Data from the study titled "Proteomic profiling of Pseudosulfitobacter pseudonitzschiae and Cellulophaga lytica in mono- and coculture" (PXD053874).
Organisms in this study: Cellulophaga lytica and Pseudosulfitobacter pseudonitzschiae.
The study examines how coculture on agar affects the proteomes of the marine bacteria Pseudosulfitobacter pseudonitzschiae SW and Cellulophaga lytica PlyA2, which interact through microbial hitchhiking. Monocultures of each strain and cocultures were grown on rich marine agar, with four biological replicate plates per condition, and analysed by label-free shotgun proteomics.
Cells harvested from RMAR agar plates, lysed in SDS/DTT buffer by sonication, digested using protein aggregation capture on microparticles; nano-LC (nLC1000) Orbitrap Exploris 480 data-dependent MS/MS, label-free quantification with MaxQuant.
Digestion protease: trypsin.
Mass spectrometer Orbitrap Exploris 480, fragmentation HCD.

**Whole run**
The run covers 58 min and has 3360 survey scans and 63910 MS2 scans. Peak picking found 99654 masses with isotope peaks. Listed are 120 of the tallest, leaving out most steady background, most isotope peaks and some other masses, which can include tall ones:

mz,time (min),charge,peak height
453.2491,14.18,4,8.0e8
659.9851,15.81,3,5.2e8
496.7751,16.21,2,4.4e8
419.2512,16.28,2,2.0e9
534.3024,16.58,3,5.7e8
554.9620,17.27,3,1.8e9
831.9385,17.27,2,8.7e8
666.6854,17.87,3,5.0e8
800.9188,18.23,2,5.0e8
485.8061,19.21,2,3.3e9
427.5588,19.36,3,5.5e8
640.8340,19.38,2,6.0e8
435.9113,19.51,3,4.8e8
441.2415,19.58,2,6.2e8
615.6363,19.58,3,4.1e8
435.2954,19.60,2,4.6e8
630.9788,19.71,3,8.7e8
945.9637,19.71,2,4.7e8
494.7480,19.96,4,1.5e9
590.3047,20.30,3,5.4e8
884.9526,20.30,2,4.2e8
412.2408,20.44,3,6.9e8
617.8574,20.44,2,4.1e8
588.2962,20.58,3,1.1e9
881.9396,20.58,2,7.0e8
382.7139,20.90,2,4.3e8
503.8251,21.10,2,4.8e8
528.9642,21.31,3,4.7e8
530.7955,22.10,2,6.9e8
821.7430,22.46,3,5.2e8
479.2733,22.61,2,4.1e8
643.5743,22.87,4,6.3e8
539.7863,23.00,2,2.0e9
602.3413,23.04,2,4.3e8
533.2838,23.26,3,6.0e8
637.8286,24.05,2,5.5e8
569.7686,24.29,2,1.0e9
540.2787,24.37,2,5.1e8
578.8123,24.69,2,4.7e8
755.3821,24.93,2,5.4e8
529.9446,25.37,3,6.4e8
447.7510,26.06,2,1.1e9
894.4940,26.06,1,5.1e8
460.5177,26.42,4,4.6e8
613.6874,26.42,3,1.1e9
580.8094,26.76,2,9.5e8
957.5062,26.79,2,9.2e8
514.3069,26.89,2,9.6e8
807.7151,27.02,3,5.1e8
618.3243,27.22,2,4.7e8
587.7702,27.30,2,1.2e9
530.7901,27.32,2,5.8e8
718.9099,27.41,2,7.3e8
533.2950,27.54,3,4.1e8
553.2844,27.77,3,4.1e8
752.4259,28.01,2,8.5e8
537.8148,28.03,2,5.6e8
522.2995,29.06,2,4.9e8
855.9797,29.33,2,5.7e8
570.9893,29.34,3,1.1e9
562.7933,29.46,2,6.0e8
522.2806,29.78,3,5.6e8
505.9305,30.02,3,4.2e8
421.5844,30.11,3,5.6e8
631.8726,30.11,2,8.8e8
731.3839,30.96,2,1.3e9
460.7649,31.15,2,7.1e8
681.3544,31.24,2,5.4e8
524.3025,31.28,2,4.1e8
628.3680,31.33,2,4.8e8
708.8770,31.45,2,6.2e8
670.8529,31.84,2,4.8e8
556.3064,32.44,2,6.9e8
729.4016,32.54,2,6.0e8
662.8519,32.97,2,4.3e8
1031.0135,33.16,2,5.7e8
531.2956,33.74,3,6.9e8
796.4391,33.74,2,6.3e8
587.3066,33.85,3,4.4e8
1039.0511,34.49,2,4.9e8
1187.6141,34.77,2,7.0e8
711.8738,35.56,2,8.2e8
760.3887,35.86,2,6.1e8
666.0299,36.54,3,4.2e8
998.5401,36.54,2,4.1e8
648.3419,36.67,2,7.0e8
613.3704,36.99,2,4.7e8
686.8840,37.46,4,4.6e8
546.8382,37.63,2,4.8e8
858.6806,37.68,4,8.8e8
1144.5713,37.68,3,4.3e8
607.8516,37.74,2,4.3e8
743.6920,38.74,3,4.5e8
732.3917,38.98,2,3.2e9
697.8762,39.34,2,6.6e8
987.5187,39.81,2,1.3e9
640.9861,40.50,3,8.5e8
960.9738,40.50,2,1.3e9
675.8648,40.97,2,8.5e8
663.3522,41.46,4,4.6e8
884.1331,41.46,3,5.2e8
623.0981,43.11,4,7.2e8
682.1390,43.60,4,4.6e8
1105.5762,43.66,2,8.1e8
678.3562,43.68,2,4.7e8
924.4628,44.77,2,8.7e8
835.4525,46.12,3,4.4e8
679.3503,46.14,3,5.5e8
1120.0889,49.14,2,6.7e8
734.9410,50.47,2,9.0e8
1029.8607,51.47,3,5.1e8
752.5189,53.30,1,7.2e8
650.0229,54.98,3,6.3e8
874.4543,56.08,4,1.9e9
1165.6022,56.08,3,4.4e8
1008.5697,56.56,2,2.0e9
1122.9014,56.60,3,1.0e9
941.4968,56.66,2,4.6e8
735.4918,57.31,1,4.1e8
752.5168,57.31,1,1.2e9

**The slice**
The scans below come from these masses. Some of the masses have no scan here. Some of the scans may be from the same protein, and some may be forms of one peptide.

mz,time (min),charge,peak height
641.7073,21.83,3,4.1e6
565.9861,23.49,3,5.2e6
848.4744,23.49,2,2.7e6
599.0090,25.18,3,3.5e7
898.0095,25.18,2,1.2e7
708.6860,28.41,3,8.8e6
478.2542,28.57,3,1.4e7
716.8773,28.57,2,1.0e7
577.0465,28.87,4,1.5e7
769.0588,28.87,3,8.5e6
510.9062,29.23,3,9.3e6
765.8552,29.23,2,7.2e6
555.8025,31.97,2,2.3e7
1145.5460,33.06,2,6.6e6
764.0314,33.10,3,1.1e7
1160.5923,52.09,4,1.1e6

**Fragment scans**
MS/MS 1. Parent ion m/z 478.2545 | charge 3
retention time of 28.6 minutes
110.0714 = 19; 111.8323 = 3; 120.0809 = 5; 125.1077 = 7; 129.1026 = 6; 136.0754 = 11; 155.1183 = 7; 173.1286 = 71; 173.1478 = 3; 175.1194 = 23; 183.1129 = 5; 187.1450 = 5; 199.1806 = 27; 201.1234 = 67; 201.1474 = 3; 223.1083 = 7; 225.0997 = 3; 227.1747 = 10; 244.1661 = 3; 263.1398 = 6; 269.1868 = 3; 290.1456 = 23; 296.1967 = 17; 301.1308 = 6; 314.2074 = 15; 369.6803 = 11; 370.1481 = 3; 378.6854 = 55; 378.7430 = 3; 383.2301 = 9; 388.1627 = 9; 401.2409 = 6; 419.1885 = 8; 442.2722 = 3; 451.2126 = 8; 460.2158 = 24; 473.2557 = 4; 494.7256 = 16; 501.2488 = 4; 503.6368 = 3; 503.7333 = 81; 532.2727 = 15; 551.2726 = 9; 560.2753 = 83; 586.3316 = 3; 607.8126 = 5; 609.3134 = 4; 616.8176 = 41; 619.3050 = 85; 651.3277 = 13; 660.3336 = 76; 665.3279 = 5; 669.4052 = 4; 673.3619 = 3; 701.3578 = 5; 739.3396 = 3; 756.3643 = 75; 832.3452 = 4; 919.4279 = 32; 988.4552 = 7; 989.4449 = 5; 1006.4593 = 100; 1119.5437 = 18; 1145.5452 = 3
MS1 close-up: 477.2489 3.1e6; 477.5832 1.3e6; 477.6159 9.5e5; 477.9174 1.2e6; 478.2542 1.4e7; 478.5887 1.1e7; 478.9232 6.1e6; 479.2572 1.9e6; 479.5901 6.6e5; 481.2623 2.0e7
Candidates:
1) LSLISYHSLEDR	confident
From: Ribosomal RNA small subunit methyltransferase H (rsmH, F0RDS6)
Fragment assignments: 175.1194 -> y1, 290.1456 -> y2, 419.1885 -> y3, 532.2727 -> y4, 619.3050 -> y5, 756.3643 -> y6, 378.6854 -> y6^2, 919.4279 -> y7, 460.2158 -> y7^2, 1006.4593 -> y8, 503.7333 -> y8^2, 1119.5437 -> y9, 560.2753 -> y9^2, 616.8176 -> y10^2, 660.3336 -> y11^2, 201.1234 -> b2, 314.2074 -> b3, 739.3396 -> y6-NH3, 369.6803 -> y6-H2O^2, 451.2126 -> y7-H2O^2, 988.4552 -> y8-H2O, 494.7256 -> y8-H2O^2, 551.2726 -> y9-H2O^2, 607.8126 -> y10-H2O^2, 651.3277 -> y11-H2O^2, 183.1129 -> b2-H2O, 296.1967 -> b3-H2O, 173.1286 -> a2, 199.1806 -> LI-CO internal, 225.0997 -> HS internal, 227.1747 -> LI internal, 301.1308 -> YH internal, 370.1481 -> SYH-H2O internal, 388.1627 -> SYH internal, 401.2409 -> SLIS internal, 501.2488 -> ISYH internal, 110.0714 -> immonium H, 136.0754 -> immonium Y

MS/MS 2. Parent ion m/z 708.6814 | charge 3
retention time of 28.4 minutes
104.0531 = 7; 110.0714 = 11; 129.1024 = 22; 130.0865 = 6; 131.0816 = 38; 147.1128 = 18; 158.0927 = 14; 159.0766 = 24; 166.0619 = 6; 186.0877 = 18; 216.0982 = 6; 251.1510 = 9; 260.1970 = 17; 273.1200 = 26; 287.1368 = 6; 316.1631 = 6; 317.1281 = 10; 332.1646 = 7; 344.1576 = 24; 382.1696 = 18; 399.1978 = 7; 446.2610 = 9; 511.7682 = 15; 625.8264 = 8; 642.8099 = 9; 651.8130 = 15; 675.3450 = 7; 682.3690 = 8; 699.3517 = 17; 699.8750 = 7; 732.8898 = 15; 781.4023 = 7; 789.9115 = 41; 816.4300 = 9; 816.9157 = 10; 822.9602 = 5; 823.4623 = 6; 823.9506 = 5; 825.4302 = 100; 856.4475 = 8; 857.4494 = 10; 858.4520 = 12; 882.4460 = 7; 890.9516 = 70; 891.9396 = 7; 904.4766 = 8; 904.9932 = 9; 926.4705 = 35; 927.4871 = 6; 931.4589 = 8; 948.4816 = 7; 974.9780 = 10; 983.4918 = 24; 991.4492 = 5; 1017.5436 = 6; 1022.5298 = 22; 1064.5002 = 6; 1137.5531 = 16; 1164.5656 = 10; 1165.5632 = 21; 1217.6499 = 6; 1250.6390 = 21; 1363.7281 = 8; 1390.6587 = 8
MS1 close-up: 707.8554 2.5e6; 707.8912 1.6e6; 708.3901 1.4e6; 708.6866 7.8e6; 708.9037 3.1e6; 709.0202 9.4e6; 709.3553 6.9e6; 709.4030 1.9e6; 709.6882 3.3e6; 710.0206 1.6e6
Candidates:
1) SANAMANTIIDYRQEGEIK	fairly confident
From: Ribosomal RNA small subunit methyltransferase H (rsmH, F0RDS6)
Fragment assignments: 147.1128 -> y1, 260.1970 -> y2, 446.2610 -> y4, 1022.5298 -> y8, 511.7682 -> y8^2, 1137.5531 -> y9, 1250.6390 -> y10, 625.8264 -> y10^2, 1363.7281 -> y11, 682.3690 -> y11^2, 732.8898 -> y12^2, 789.9115 -> y13^2, 825.4302 -> y14^2, 890.9516 -> y15^2, 926.4705 -> y16^2, 983.4918 -> y17^2, 159.0766 -> b2, 273.1200 -> b3, 344.1576 -> b4, 129.1024 -> y1-H2O, 130.0865 -> y1-NH3, 781.4023 -> y13-NH3^2, 816.4300 -> y14-H2O^2, 816.9157 -> y14-NH3^2, 974.9780 -> y17-NH3^2, 131.0816 -> a2, 316.1631 -> a4, 158.0927 -> AN-CO internal, 186.0877 -> AN internal, 216.0982 -> NT internal, 287.1368 -> ANT internal, 317.1281 -> NAM internal, 104.0531 -> immonium M

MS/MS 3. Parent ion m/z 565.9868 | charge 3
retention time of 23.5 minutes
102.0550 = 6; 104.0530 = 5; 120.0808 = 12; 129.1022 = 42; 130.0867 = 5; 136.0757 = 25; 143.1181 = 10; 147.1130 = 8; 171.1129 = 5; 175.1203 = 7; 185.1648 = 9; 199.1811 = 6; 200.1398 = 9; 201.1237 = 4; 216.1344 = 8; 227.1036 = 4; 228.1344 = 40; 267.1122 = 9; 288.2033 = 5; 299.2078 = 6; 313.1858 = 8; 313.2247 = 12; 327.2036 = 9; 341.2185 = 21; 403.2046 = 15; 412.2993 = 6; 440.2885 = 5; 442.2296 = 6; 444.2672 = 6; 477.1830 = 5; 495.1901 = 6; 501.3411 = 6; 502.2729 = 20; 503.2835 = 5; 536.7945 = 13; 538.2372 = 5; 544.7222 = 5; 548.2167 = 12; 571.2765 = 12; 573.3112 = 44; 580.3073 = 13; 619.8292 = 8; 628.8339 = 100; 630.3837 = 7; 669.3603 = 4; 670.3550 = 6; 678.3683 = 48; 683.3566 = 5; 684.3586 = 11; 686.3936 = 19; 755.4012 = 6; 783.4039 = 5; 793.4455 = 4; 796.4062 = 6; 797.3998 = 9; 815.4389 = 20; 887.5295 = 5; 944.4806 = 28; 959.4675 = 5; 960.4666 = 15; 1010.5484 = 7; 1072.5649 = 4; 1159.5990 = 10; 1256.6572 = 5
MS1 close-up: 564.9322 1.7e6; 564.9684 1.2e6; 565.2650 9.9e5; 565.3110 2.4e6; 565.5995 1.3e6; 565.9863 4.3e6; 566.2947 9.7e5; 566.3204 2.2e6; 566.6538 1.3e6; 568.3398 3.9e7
Candidates:
1) GGLIVPSKEEIAVNNR	confident
From: Ribosomal RNA small subunit methyltransferase H (rsmH, F0RDS6)
Fragment assignments: 175.1203 -> y1, 403.2046 -> y3, 502.2729 -> y4, 573.3112 -> y5, 686.3936 -> y6, 815.4389 -> y7, 944.4806 -> y8, 1072.5649 -> y9, 536.7945 -> y9^2, 1159.5990 -> y10, 580.3073 -> y10^2, 1256.6572 -> y11, 628.8339 -> y11^2, 678.3683 -> y12^2, 228.1344 -> b3, 341.2185 -> b4, 440.2885 -> b5, 1010.5484 -> b10, 619.8292 -> y11-H2O^2, 200.1398 -> a3, 313.2247 -> a4, 143.1181 -> GL-CO internal, 171.1129 -> GL internal, 216.1344 -> SK internal, 313.1858 -> PSK internal, 442.2296 -> PSKE internal, 571.2765 -> PSKEE internal, 684.3586 -> PSKEEI internal, 102.0550 -> immonium E

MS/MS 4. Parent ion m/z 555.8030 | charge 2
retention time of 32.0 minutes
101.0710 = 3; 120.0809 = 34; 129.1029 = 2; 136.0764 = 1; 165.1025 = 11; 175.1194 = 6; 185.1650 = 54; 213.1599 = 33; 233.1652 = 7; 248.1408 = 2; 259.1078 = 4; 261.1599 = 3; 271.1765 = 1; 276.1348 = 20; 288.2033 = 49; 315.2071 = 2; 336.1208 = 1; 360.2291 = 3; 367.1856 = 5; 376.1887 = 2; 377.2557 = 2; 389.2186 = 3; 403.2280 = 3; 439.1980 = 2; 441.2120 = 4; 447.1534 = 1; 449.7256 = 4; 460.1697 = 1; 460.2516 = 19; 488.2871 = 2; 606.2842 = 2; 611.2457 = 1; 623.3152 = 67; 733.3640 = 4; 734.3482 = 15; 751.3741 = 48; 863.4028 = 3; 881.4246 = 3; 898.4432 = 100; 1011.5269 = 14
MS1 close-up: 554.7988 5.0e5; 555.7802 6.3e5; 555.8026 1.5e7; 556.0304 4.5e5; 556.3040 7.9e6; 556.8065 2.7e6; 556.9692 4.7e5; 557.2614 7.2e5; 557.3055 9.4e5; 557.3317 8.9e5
Candidates:
1) VLFQYGDLR	confident
From: Ribosomal RNA small subunit methyltransferase H (rsmH, F0RDS6)
Fragment assignments: 175.1194 -> y1, 288.2033 -> y2, 403.2280 -> y3, 460.2516 -> y4, 623.3152 -> y5, 751.3741 -> y6, 376.1887 -> y6^2, 898.4432 -> y7, 449.7256 -> y7^2, 1011.5269 -> y8, 213.1599 -> b2, 360.2291 -> b3, 488.2871 -> b4, 271.1765 -> y2-NH3, 606.2842 -> y5-NH3, 733.3640 -> y6-H2O, 734.3482 -> y6-NH3, 367.1856 -> y6-H2O^2, 441.2120 -> y7-NH3^2, 185.1650 -> a2, 233.1652 -> LF-CO internal, 248.1408 -> FQ-CO internal, 261.1599 -> LF internal, 276.1348 -> FQ internal, 336.1208 -> YGD internal, 389.2186 -> LFQ internal, 439.1980 -> FQY internal, 101.0710 -> immonium Q, 120.0809 -> immonium F, 136.0764 -> immonium Y

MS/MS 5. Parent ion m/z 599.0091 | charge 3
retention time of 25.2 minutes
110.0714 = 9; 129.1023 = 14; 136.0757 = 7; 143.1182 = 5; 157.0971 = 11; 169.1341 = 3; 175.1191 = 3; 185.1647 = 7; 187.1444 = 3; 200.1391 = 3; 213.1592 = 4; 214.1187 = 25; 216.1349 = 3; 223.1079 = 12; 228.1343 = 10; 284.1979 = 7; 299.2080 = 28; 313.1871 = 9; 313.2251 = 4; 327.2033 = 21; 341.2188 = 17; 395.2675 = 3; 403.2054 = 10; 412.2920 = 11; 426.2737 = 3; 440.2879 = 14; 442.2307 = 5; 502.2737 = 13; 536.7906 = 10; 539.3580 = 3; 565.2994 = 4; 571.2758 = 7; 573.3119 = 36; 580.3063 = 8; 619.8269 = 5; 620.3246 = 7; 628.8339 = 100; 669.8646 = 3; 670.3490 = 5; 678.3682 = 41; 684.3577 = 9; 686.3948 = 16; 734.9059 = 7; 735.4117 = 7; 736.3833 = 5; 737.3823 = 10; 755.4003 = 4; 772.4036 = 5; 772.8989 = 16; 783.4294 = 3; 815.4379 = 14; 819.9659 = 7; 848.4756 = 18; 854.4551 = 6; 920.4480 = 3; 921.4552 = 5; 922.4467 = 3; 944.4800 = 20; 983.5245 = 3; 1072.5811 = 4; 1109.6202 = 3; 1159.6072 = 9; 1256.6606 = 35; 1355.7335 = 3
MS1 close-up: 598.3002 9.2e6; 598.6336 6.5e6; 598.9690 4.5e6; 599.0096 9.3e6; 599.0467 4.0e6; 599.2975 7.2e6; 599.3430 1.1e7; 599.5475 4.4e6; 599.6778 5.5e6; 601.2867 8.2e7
Relative to scan 3, the neutral mass is about 99.07 Da heavier. The peaks in common include scan 3's y8, y9, y9^2, y10, y10^2, y11, y11^2 and y12^2. Moved by the same mass: that scan's b3 to 327.2033 (b4 here), b4 to 440.2879 (b5 here), b5 to 539.3580 (b6 here), b10 to 1109.6202 (b11 here).
Candidates:
1) VGGLIVPSKEEIAVNNR	confident
From: Ribosomal RNA small subunit methyltransferase H (rsmH, F0RDS6)
Fragment assignments: 175.1191 -> y1, 403.2054 -> y3, 502.2737 -> y4, 573.3119 -> y5, 686.3948 -> y6, 815.4379 -> y7, 944.4800 -> y8, 1072.5811 -> y9, 536.7906 -> y9^2, 1159.6072 -> y10, 580.3063 -> y10^2, 1256.6606 -> y11, 628.8339 -> y11^2, 1355.7335 -> y12, 678.3682 -> y12^2, 734.9059 -> y13^2, 819.9659 -> y15^2, 848.4756 -> y16^2, 157.0971 -> b2, 214.1187 -> b3, 327.2033 -> b4, 440.2879 -> b5, 539.3580 -> b6, 426.2737 -> b9^2, 1109.6202 -> b11, 619.8269 -> y11-H2O^2, 620.3246 -> y11-NH3^2, 129.1023 -> a2, 299.2080 -> a4, 412.2920 -> a5, 185.1647 -> IV-CO internal, 213.1592 -> IV internal, 216.1349 -> SK internal, 228.1343 -> GGL internal, 284.1979 -> GLI internal, 313.1871 -> PSK internal, 341.2188 -> GGLI internal, 442.2307 -> PSKE internal, 571.2758 -> PSKEE internal, 684.3577 -> PSKEEI internal, 735.4117 -> y13^2+i

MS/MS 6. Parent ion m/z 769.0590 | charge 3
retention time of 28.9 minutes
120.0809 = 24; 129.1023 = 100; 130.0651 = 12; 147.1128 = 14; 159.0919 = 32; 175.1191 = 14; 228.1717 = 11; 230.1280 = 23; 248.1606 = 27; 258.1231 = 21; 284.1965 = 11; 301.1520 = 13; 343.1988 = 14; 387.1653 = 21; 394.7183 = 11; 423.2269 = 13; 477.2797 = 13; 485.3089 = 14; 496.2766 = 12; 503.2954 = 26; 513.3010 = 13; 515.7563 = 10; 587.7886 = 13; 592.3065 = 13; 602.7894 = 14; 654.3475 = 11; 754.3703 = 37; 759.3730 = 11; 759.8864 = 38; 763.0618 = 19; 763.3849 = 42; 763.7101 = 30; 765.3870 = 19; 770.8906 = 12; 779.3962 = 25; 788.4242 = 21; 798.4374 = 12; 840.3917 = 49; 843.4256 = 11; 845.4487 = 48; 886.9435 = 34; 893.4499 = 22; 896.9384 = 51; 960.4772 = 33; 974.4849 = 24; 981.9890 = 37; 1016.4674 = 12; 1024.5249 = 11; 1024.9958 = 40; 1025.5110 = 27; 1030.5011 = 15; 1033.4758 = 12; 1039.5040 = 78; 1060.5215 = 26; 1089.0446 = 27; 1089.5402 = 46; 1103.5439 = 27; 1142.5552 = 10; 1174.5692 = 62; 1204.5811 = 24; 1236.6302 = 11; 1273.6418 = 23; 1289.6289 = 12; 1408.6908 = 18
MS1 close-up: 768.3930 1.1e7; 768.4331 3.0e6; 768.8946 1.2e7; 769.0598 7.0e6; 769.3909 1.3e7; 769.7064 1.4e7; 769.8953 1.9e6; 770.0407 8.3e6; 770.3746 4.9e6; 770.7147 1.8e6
Candidates:
1) KVDGILGDFGVSSHQFDKAER	confident
From: Ribosomal RNA small subunit methyltransferase H (rsmH, F0RDS6)
Fragment assignments: 175.1191 -> y1, 503.2954 -> y4, 765.3870 -> y6, 893.4499 -> y7, 1030.5011 -> y8, 515.7563 -> y8^2, 1204.5811 -> y10, 602.7894 -> y10^2, 754.3703 -> y13^2, 840.3917 -> y15^2, 896.9384 -> y16^2, 981.9890 -> y18^2, 1039.5040 -> y19^2, 1089.0446 -> y20^2, 228.1717 -> b2, 343.1988 -> b3, 513.3010 -> b5, 798.4374 -> b8, 770.8906 -> b15^2, 301.1520 -> y5-NH3^2, 496.2766 -> b5-NH3, 485.3089 -> a5, 763.0618 -> precursor-H2O^3, 763.3849 -> precursor-NH3^3, 284.1965 -> GIL internal, 120.0809 -> immonium F, 1089.5402 -> y20^2+i

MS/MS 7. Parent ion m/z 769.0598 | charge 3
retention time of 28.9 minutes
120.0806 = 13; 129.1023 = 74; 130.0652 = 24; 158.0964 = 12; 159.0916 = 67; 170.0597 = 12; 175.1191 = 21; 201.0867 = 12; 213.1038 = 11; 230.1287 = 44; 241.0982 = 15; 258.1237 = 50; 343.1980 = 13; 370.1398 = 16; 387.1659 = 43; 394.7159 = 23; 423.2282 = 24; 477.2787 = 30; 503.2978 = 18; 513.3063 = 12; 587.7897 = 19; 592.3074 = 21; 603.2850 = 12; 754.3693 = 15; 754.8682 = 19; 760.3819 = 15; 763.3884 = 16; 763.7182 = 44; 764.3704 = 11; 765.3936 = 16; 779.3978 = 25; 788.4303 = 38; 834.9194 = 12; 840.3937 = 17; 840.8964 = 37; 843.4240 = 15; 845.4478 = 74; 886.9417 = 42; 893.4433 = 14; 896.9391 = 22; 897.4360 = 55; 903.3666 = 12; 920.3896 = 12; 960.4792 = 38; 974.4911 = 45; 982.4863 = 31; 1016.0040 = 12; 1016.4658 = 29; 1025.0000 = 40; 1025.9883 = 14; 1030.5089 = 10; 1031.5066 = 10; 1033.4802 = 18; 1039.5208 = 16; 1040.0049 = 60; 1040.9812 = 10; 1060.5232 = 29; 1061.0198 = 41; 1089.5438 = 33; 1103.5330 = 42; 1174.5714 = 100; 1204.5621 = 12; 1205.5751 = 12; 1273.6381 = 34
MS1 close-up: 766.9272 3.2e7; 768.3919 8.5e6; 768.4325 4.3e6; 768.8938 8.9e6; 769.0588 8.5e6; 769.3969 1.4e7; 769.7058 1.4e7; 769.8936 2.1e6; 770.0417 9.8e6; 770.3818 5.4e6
Same precursor as scan 6 and at about the same time. Shared peaks include scan 6's y6, y7, y8, y10, y13^2, y15^2, y16^2 and y19^2.
Candidates:
1) KVDGILGDFGVSSHQFDKAER	fairly confident
From: Ribosomal RNA small subunit methyltransferase H (rsmH, F0RDS6)
Fragment assignments: 175.1191 -> y1, 503.2978 -> y4, 765.3936 -> y6, 893.4433 -> y7, 1030.5089 -> y8, 1204.5621 -> y10, 754.3693 -> y13^2, 840.3937 -> y15^2, 896.9391 -> y16^2, 1039.5208 -> y19^2, 343.1980 -> b3, 513.3063 -> b5, 763.3884 -> precursor-NH3^3, 120.0806 -> immonium F, 754.8682 -> y13^2+i, 1031.5066 -> y8+i, 1205.5751 -> y10+i

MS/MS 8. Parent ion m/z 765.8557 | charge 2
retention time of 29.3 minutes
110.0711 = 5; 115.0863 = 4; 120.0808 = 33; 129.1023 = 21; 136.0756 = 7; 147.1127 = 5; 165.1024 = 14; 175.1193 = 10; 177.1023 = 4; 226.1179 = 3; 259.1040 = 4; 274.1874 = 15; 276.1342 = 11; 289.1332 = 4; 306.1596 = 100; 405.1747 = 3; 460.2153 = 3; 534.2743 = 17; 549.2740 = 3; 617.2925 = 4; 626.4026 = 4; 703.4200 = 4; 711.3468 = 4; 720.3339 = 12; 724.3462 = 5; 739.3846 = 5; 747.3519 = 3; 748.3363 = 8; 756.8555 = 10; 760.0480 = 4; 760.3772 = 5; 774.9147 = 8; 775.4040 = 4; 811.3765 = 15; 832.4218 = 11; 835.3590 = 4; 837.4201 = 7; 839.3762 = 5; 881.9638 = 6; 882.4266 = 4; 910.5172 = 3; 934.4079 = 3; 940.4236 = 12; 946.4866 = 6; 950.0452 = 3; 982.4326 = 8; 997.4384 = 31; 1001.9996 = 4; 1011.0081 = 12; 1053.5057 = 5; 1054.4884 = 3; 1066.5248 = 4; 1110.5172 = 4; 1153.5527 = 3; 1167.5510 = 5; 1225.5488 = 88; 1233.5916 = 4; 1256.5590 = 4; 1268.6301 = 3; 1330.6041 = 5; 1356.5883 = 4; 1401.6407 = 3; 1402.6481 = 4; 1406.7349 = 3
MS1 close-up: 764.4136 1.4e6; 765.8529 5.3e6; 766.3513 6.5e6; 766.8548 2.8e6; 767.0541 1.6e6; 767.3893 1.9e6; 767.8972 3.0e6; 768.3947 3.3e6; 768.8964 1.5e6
Candidates:
1) GFSTRFDADLDMR	confident
From: Ribosomal RNA small subunit methyltransferase H (rsmH, F0RDS6)
Fragment assignments: 175.1193 -> y1, 306.1596 -> y2, 534.2743 -> y4, 720.3339 -> y6, 835.3590 -> y7, 982.4326 -> y8, 549.2740 -> b5, 811.3765 -> b7, 997.4384 -> b9, 1110.5172 -> b10, 1225.5488 -> b11, 1356.5883 -> b12, 289.1332 -> y2-NH3, 177.1023 -> a2, 756.8555 -> precursor-H2O^2, 120.0808 -> immonium F

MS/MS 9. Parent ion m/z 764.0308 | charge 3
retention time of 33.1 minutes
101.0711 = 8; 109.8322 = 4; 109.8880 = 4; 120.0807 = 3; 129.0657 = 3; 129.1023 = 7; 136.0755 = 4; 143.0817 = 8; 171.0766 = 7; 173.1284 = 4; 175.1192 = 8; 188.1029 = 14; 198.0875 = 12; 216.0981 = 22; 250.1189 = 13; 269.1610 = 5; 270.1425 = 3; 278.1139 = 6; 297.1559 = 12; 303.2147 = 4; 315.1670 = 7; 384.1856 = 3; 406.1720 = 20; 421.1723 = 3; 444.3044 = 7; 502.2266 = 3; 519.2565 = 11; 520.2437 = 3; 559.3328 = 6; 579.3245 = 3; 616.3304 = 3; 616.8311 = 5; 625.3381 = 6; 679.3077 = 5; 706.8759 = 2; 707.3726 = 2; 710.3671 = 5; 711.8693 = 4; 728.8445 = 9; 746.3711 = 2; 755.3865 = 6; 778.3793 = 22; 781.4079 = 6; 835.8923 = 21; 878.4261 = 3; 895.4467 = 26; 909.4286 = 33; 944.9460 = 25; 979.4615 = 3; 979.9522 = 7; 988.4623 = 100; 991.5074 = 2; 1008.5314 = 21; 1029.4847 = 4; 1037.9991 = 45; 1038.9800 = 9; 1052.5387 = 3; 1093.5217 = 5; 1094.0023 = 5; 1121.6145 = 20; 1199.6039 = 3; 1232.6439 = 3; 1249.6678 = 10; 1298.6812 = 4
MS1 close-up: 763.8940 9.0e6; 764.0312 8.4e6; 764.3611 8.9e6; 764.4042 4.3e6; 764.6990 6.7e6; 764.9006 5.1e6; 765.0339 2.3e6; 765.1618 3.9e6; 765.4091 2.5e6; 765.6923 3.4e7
Candidates:
1) NTVSAFDVVNNYEYN(+0.98)DLRR	tentative
2) NTVSAFDVVNN(+0.98)YEYNDLRR	doubtful
3) NTVSAFDVVN(+0.98)NYEYNDLRR	doubtful
From: Ribosomal RNA small subunit methyltransferase H (rsmH, F0RDS6)
Fragment assignments (top candidate): 175.1192 -> y1, 444.3044 -> y3, 559.3328 -> y4, 679.3077 -> y10^2, 728.8445 -> y11^2, 778.3793 -> y12^2, 835.8923 -> y13^2, 909.4286 -> y14^2, 944.9460 -> y15^2, 988.4623 -> y16^2, 1037.9991 -> y17^2, 216.0981 -> b2, 315.1670 -> b3, 979.4615 -> y16-H2O^2, 979.9522 -> y16-NH3^2, 198.0875 -> b2-H2O, 297.1559 -> b3-H2O, 384.1856 -> b4-H2O, 188.1029 -> a2, 250.1189 -> NY-CO internal, 278.1139 -> NY internal, 421.1723 -> SAFD internal, 120.0807 -> immonium F, 136.0755 -> immonium Y

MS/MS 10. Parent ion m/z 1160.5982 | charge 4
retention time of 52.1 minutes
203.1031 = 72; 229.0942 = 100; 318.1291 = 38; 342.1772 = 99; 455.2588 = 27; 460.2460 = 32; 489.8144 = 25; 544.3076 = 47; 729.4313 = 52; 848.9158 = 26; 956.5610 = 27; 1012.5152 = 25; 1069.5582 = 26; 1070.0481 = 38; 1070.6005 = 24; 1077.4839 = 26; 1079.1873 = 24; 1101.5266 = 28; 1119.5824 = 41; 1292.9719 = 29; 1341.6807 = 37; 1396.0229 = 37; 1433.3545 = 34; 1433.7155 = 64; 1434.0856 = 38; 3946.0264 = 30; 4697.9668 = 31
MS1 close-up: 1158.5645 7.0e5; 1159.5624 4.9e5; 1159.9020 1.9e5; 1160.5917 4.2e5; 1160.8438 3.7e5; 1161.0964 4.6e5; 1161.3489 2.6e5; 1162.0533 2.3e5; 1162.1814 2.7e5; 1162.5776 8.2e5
Candidates: no peptide assigned

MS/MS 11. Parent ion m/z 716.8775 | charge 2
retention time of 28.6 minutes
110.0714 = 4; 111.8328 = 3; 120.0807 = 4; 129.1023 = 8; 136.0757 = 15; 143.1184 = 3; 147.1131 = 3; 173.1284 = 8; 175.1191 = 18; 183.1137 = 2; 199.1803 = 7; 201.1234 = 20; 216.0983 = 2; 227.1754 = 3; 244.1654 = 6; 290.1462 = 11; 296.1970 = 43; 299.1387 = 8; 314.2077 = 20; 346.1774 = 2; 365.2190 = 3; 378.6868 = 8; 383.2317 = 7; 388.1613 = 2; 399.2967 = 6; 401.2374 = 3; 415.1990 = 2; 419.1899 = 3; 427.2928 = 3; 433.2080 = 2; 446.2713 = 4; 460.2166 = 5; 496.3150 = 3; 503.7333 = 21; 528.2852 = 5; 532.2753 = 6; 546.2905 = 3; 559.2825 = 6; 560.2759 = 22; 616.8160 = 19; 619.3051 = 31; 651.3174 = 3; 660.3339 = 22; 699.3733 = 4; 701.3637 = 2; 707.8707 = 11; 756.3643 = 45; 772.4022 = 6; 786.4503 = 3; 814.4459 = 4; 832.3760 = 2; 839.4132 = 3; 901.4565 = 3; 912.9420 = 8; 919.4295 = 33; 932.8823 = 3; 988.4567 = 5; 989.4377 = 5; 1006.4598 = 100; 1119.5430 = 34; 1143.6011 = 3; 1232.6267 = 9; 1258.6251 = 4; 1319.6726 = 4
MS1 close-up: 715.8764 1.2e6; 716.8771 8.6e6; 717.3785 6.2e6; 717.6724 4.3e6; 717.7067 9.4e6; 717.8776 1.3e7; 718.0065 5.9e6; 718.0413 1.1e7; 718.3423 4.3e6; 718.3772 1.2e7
The same neutral mass as scan 1, in a different charge state and at about the same time. Shared peaks include that scan's y7, y7^2, y8, y8^2, y9, y9^2, y10^2 and y11^2.
Candidates:
1) LSLISYHSLEDR	confident
From: Ribosomal RNA small subunit methyltransferase H (rsmH, F0RDS6)
Fragment assignments: 175.1191 -> y1, 290.1462 -> y2, 419.1899 -> y3, 532.2753 -> y4, 619.3051 -> y5, 756.3643 -> y6, 378.6868 -> y6^2, 919.4295 -> y7, 460.2166 -> y7^2, 1006.4598 -> y8, 503.7333 -> y8^2, 1119.5430 -> y9, 560.2759 -> y9^2, 1232.6267 -> y10, 616.8160 -> y10^2, 660.3339 -> y11^2, 201.1234 -> b2, 314.2077 -> b3, 427.2928 -> b4, 814.4459 -> b7, 1143.6011 -> b10, 1258.6251 -> b11, 988.4567 -> y8-H2O, 989.4377 -> y8-NH3, 183.1137 -> b2-H2O, 296.1970 -> b3-H2O, 496.3150 -> b5-H2O, 173.1284 -> a2, 399.2967 -> a4, 786.4503 -> a7, 707.8707 -> precursor-H2O^2, 199.1803 -> LI-CO internal, 227.1754 -> LI internal, 388.1613 -> SYH internal, 401.2374 -> SLIS internal, 110.0714 -> immonium H, 136.0757 -> immonium Y

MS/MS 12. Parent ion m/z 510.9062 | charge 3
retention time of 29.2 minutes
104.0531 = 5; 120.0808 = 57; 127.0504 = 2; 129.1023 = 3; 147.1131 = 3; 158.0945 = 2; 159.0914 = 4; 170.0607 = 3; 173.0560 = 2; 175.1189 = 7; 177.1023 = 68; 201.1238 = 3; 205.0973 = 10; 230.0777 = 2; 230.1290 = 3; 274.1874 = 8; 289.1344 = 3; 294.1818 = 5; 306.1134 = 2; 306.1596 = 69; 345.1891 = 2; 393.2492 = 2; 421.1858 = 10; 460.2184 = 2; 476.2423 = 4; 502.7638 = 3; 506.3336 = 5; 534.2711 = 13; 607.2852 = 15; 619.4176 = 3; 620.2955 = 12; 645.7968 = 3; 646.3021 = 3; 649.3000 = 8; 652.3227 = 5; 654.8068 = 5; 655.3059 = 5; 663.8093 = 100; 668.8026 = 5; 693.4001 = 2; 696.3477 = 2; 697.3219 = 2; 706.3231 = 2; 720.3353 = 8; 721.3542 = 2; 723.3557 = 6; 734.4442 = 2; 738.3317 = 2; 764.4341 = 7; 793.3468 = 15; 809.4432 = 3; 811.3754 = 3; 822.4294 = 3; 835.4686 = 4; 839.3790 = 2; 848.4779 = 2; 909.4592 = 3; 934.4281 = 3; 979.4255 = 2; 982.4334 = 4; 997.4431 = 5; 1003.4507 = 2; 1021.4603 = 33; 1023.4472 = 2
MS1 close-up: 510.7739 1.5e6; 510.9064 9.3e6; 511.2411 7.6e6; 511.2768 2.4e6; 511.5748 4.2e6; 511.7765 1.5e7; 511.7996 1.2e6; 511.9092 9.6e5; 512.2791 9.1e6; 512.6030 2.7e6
The same neutral mass as scan 8, in a different charge state and at about the same time. Shared peaks include that scan's b7, b9, y1, y2, y4, y6 and y8.
Candidates:
1) GFSTRFDADLDMR	confident
From: Ribosomal RNA small subunit methyltransferase H (rsmH, F0RDS6)
Fragment assignments: 175.1189 -> y1, 306.1596 -> y2, 421.1858 -> y3, 534.2711 -> y4, 649.3000 -> y5, 720.3353 -> y6, 982.4334 -> y8, 620.2955 -> y10^2, 663.8093 -> y11^2, 205.0973 -> b2, 696.3477 -> b6, 811.3754 -> b7, 997.4431 -> b9, 158.0945 -> y1-NH3, 289.1344 -> y2-NH3, 654.8068 -> y11-H2O^2, 979.4255 -> b9-H2O, 177.1023 -> a2, 345.1891 -> STR internal, 104.0531 -> immonium M, 120.0808 -> immonium F, 655.3059 -> y11-H2O^2+i

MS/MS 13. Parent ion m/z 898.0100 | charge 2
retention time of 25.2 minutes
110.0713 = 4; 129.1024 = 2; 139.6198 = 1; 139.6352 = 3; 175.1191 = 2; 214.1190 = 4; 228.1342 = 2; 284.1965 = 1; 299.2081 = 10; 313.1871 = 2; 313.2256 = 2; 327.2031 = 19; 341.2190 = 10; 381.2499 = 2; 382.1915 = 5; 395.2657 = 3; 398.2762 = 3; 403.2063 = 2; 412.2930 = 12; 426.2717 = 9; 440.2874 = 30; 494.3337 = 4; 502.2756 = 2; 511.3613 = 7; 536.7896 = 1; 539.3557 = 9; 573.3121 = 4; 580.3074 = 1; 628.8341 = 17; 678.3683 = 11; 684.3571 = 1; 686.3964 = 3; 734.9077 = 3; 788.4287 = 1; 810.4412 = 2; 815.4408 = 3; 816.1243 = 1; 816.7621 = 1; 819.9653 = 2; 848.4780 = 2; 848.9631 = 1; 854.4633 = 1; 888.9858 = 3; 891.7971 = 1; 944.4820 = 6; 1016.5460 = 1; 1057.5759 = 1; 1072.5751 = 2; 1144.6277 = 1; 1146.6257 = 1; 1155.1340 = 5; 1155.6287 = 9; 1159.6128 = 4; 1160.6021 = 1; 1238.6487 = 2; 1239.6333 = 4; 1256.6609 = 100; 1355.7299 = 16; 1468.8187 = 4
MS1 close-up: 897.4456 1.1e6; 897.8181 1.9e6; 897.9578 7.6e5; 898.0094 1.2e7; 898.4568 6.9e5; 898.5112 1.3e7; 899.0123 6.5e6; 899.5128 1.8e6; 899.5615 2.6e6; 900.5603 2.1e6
Same neutral mass as scan 5, at another charge and at about the same time. The peaks in common include that scan's y10^2, y11, y11^2, y12, y12^2, y13^2, y15^2 and y16^2.
Candidates:
1) VGGLIVPSKEEIAVNNR	confident
From: Ribosomal RNA small subunit methyltransferase H (rsmH, F0RDS6)
Fragment assignments: 175.1191 -> y1, 403.2063 -> y3, 502.2756 -> y4, 573.3121 -> y5, 686.3964 -> y6, 815.4408 -> y7, 944.4820 -> y8, 1072.5751 -> y9, 536.7896 -> y9^2, 1159.6128 -> y10, 580.3074 -> y10^2, 1256.6609 -> y11, 628.8341 -> y11^2, 1355.7299 -> y12, 678.3683 -> y12^2, 1468.8187 -> y13, 734.9077 -> y13^2, 819.9653 -> y15^2, 848.4780 -> y16^2, 214.1190 -> b3, 327.2031 -> b4, 440.2874 -> b5, 539.3557 -> b6, 426.2717 -> b9^2, 1238.6487 -> y11-H2O, 1239.6333 -> y11-NH3, 129.1024 -> a2, 299.2081 -> a4, 412.2930 -> a5, 511.3613 -> a6, 228.1342 -> GGL internal, 284.1965 -> GLI internal, 313.1871 -> PSK internal, 341.2190 -> GGLI internal, 684.3571 -> PSKEEI internal

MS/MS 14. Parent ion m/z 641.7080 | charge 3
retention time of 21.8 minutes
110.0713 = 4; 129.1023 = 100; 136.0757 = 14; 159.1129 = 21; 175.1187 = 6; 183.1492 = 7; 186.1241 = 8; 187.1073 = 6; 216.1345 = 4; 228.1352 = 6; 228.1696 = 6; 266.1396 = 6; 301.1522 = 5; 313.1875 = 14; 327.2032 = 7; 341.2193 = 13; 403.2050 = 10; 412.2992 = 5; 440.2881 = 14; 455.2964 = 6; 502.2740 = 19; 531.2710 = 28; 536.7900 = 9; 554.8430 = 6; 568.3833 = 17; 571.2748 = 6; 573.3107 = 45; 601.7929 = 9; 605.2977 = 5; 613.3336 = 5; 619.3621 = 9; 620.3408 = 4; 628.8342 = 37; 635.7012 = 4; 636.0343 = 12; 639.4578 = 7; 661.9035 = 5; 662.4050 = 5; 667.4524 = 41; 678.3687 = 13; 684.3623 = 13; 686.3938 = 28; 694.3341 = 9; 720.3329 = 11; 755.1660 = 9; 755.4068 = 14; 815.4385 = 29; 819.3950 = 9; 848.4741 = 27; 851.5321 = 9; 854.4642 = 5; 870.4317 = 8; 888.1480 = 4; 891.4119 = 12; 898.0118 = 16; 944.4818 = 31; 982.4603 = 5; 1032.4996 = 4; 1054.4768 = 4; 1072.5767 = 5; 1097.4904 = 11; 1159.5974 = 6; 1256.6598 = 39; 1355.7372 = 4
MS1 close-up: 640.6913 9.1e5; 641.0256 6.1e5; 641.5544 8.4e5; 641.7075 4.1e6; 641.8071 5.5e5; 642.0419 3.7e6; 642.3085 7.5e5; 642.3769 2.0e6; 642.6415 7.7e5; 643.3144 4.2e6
Against scan 5, the neutral mass is about 128.10 Da heavier. Shared peaks include scan 5's y9, y9^2, y10, y11, y11^2, y12, y12^2 and y16^2. Moved by the same mass: scan 5's b4 to 455.2964 (b5 here), b5 to 568.3833 (b6 here), b6 to 667.4524 (b7 here).
Candidates:
1) KVGGLIVPSKEEIAVNNR	confident
From: Ribosomal RNA small subunit methyltransferase H (rsmH, F0RDS6)
Fragment assignments: 175.1187 -> y1, 403.2050 -> y3, 502.2740 -> y4, 573.3107 -> y5, 686.3938 -> y6, 815.4385 -> y7, 944.4818 -> y8, 1072.5767 -> y9, 536.7900 -> y9^2, 1159.5974 -> y10, 1256.6598 -> y11, 628.8342 -> y11^2, 1355.7372 -> y12, 678.3687 -> y12^2, 848.4741 -> y16^2, 898.0118 -> y17^2, 228.1696 -> b2, 455.2964 -> b5, 568.3833 -> b6, 667.4524 -> b7, 851.5321 -> b9, 554.8430 -> b11^2, 619.3621 -> b12^2, 639.4578 -> a7, 635.7012 -> precursor-H2O^3, 636.0343 -> precursor-NH3^3, 216.1345 -> SK internal, 228.1352 -> GGL internal, 313.1875 -> PSK internal, 327.2032 -> VGGL internal, 341.2193 -> GGLI internal, 571.2748 -> PSKEE internal, 684.3623 -> PSKEEI internal
Looks chimeric with: GKDYVDFAPDR (2+), giving 186.1241 -> b2, 301.1522 -> b3, 720.3329 -> y6, 819.3950 -> y7, 982.4603 -> y8, 1097.4904 -> y9

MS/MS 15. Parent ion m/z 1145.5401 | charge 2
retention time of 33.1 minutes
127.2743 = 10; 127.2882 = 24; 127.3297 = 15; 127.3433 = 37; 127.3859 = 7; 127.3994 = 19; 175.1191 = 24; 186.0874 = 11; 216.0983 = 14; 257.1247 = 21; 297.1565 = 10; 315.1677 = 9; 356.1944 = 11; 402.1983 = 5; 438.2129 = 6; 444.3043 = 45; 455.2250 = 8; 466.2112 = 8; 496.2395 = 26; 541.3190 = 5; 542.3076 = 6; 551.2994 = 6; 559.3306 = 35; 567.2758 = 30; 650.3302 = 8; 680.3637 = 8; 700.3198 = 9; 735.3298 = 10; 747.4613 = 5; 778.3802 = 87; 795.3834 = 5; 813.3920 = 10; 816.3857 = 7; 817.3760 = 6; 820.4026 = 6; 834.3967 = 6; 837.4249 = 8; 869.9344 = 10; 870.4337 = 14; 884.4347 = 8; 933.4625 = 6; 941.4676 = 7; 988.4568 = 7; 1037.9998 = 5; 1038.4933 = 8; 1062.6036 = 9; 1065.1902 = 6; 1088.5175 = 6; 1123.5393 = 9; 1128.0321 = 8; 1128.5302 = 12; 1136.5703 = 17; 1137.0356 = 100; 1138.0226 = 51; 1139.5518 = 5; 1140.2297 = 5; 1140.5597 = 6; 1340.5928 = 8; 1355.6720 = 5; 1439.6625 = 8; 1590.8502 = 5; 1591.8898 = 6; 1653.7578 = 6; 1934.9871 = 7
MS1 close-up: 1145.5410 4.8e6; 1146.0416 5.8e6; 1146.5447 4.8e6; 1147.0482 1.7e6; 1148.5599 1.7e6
Candidates:
1) NTVSAFDVVNNYEYN(+0.98)DLRR	confident
From: Ribosomal RNA small subunit methyltransferase H (rsmH, F0RDS6)
Fragment assignments: 175.1191 -> y1, 444.3043 -> y3, 559.3306 -> y4, 837.4249 -> y6, 778.3802 -> y12^2, 988.4568 -> y16^2, 1037.9998 -> y17^2, 1088.5175 -> y18^2, 216.0983 -> b2, 315.1677 -> b3, 402.1983 -> b4, 735.3298 -> b7, 834.3967 -> b8, 933.4625 -> b9, 541.3190 -> y4-H2O, 542.3076 -> y4-NH3, 820.4026 -> y6-NH3, 1340.5928 -> y10-NH3, 1439.6625 -> y11-NH3, 1653.7578 -> y13-NH3, 297.1565 -> b3-H2O, 455.2250 -> b5-H2O, 816.3857 -> b8-H2O, 817.3760 -> b8-NH3, 1137.0356 -> precursor-NH3^2, 1038.4933 -> y17^2+i

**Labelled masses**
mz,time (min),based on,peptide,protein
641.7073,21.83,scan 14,KVGGLIVPSKEEIAVNNR,rsmH
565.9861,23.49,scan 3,GGLIVPSKEEIAVNNR,rsmH
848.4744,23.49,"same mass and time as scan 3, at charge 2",GGLIVPSKEEIAVNNR,rsmH
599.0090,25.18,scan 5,VGGLIVPSKEEIAVNNR,rsmH
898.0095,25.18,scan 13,VGGLIVPSKEEIAVNNR,rsmH
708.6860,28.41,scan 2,SANAMANTIIDYRQEGEIK,rsmH
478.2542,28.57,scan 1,LSLISYHSLEDR,rsmH
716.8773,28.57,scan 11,LSLISYHSLEDR,rsmH
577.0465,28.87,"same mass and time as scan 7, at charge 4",KVDGILGDFGVSSHQFDKAER,rsmH
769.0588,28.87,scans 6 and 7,KVDGILGDFGVSSHQFDKAER,rsmH
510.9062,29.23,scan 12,GFSTRFDADLDMR,rsmH
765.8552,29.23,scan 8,GFSTRFDADLDMR,rsmH
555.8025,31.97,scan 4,VLFQYGDLR,rsmH
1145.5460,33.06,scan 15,NTVSAFDVVNNYEYN(+0.98)DLRR,rsmH
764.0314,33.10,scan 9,NTVSAFDVVNNYEYN(+0.98)DLRR (site uncertain),rsmH
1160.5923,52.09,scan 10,unknown,-

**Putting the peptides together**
- Scans 1, 2, 3, 4, 5, 6, 7, 8, 9, 11, 12, 13, 14 and 15: 9 peptides of Ribosomal RNA small subunit methyltransferase H (rsmH, F0RDS6). These scans cover residues 88-121, 126-172, 229-240 and 269-286 of its 298 residues.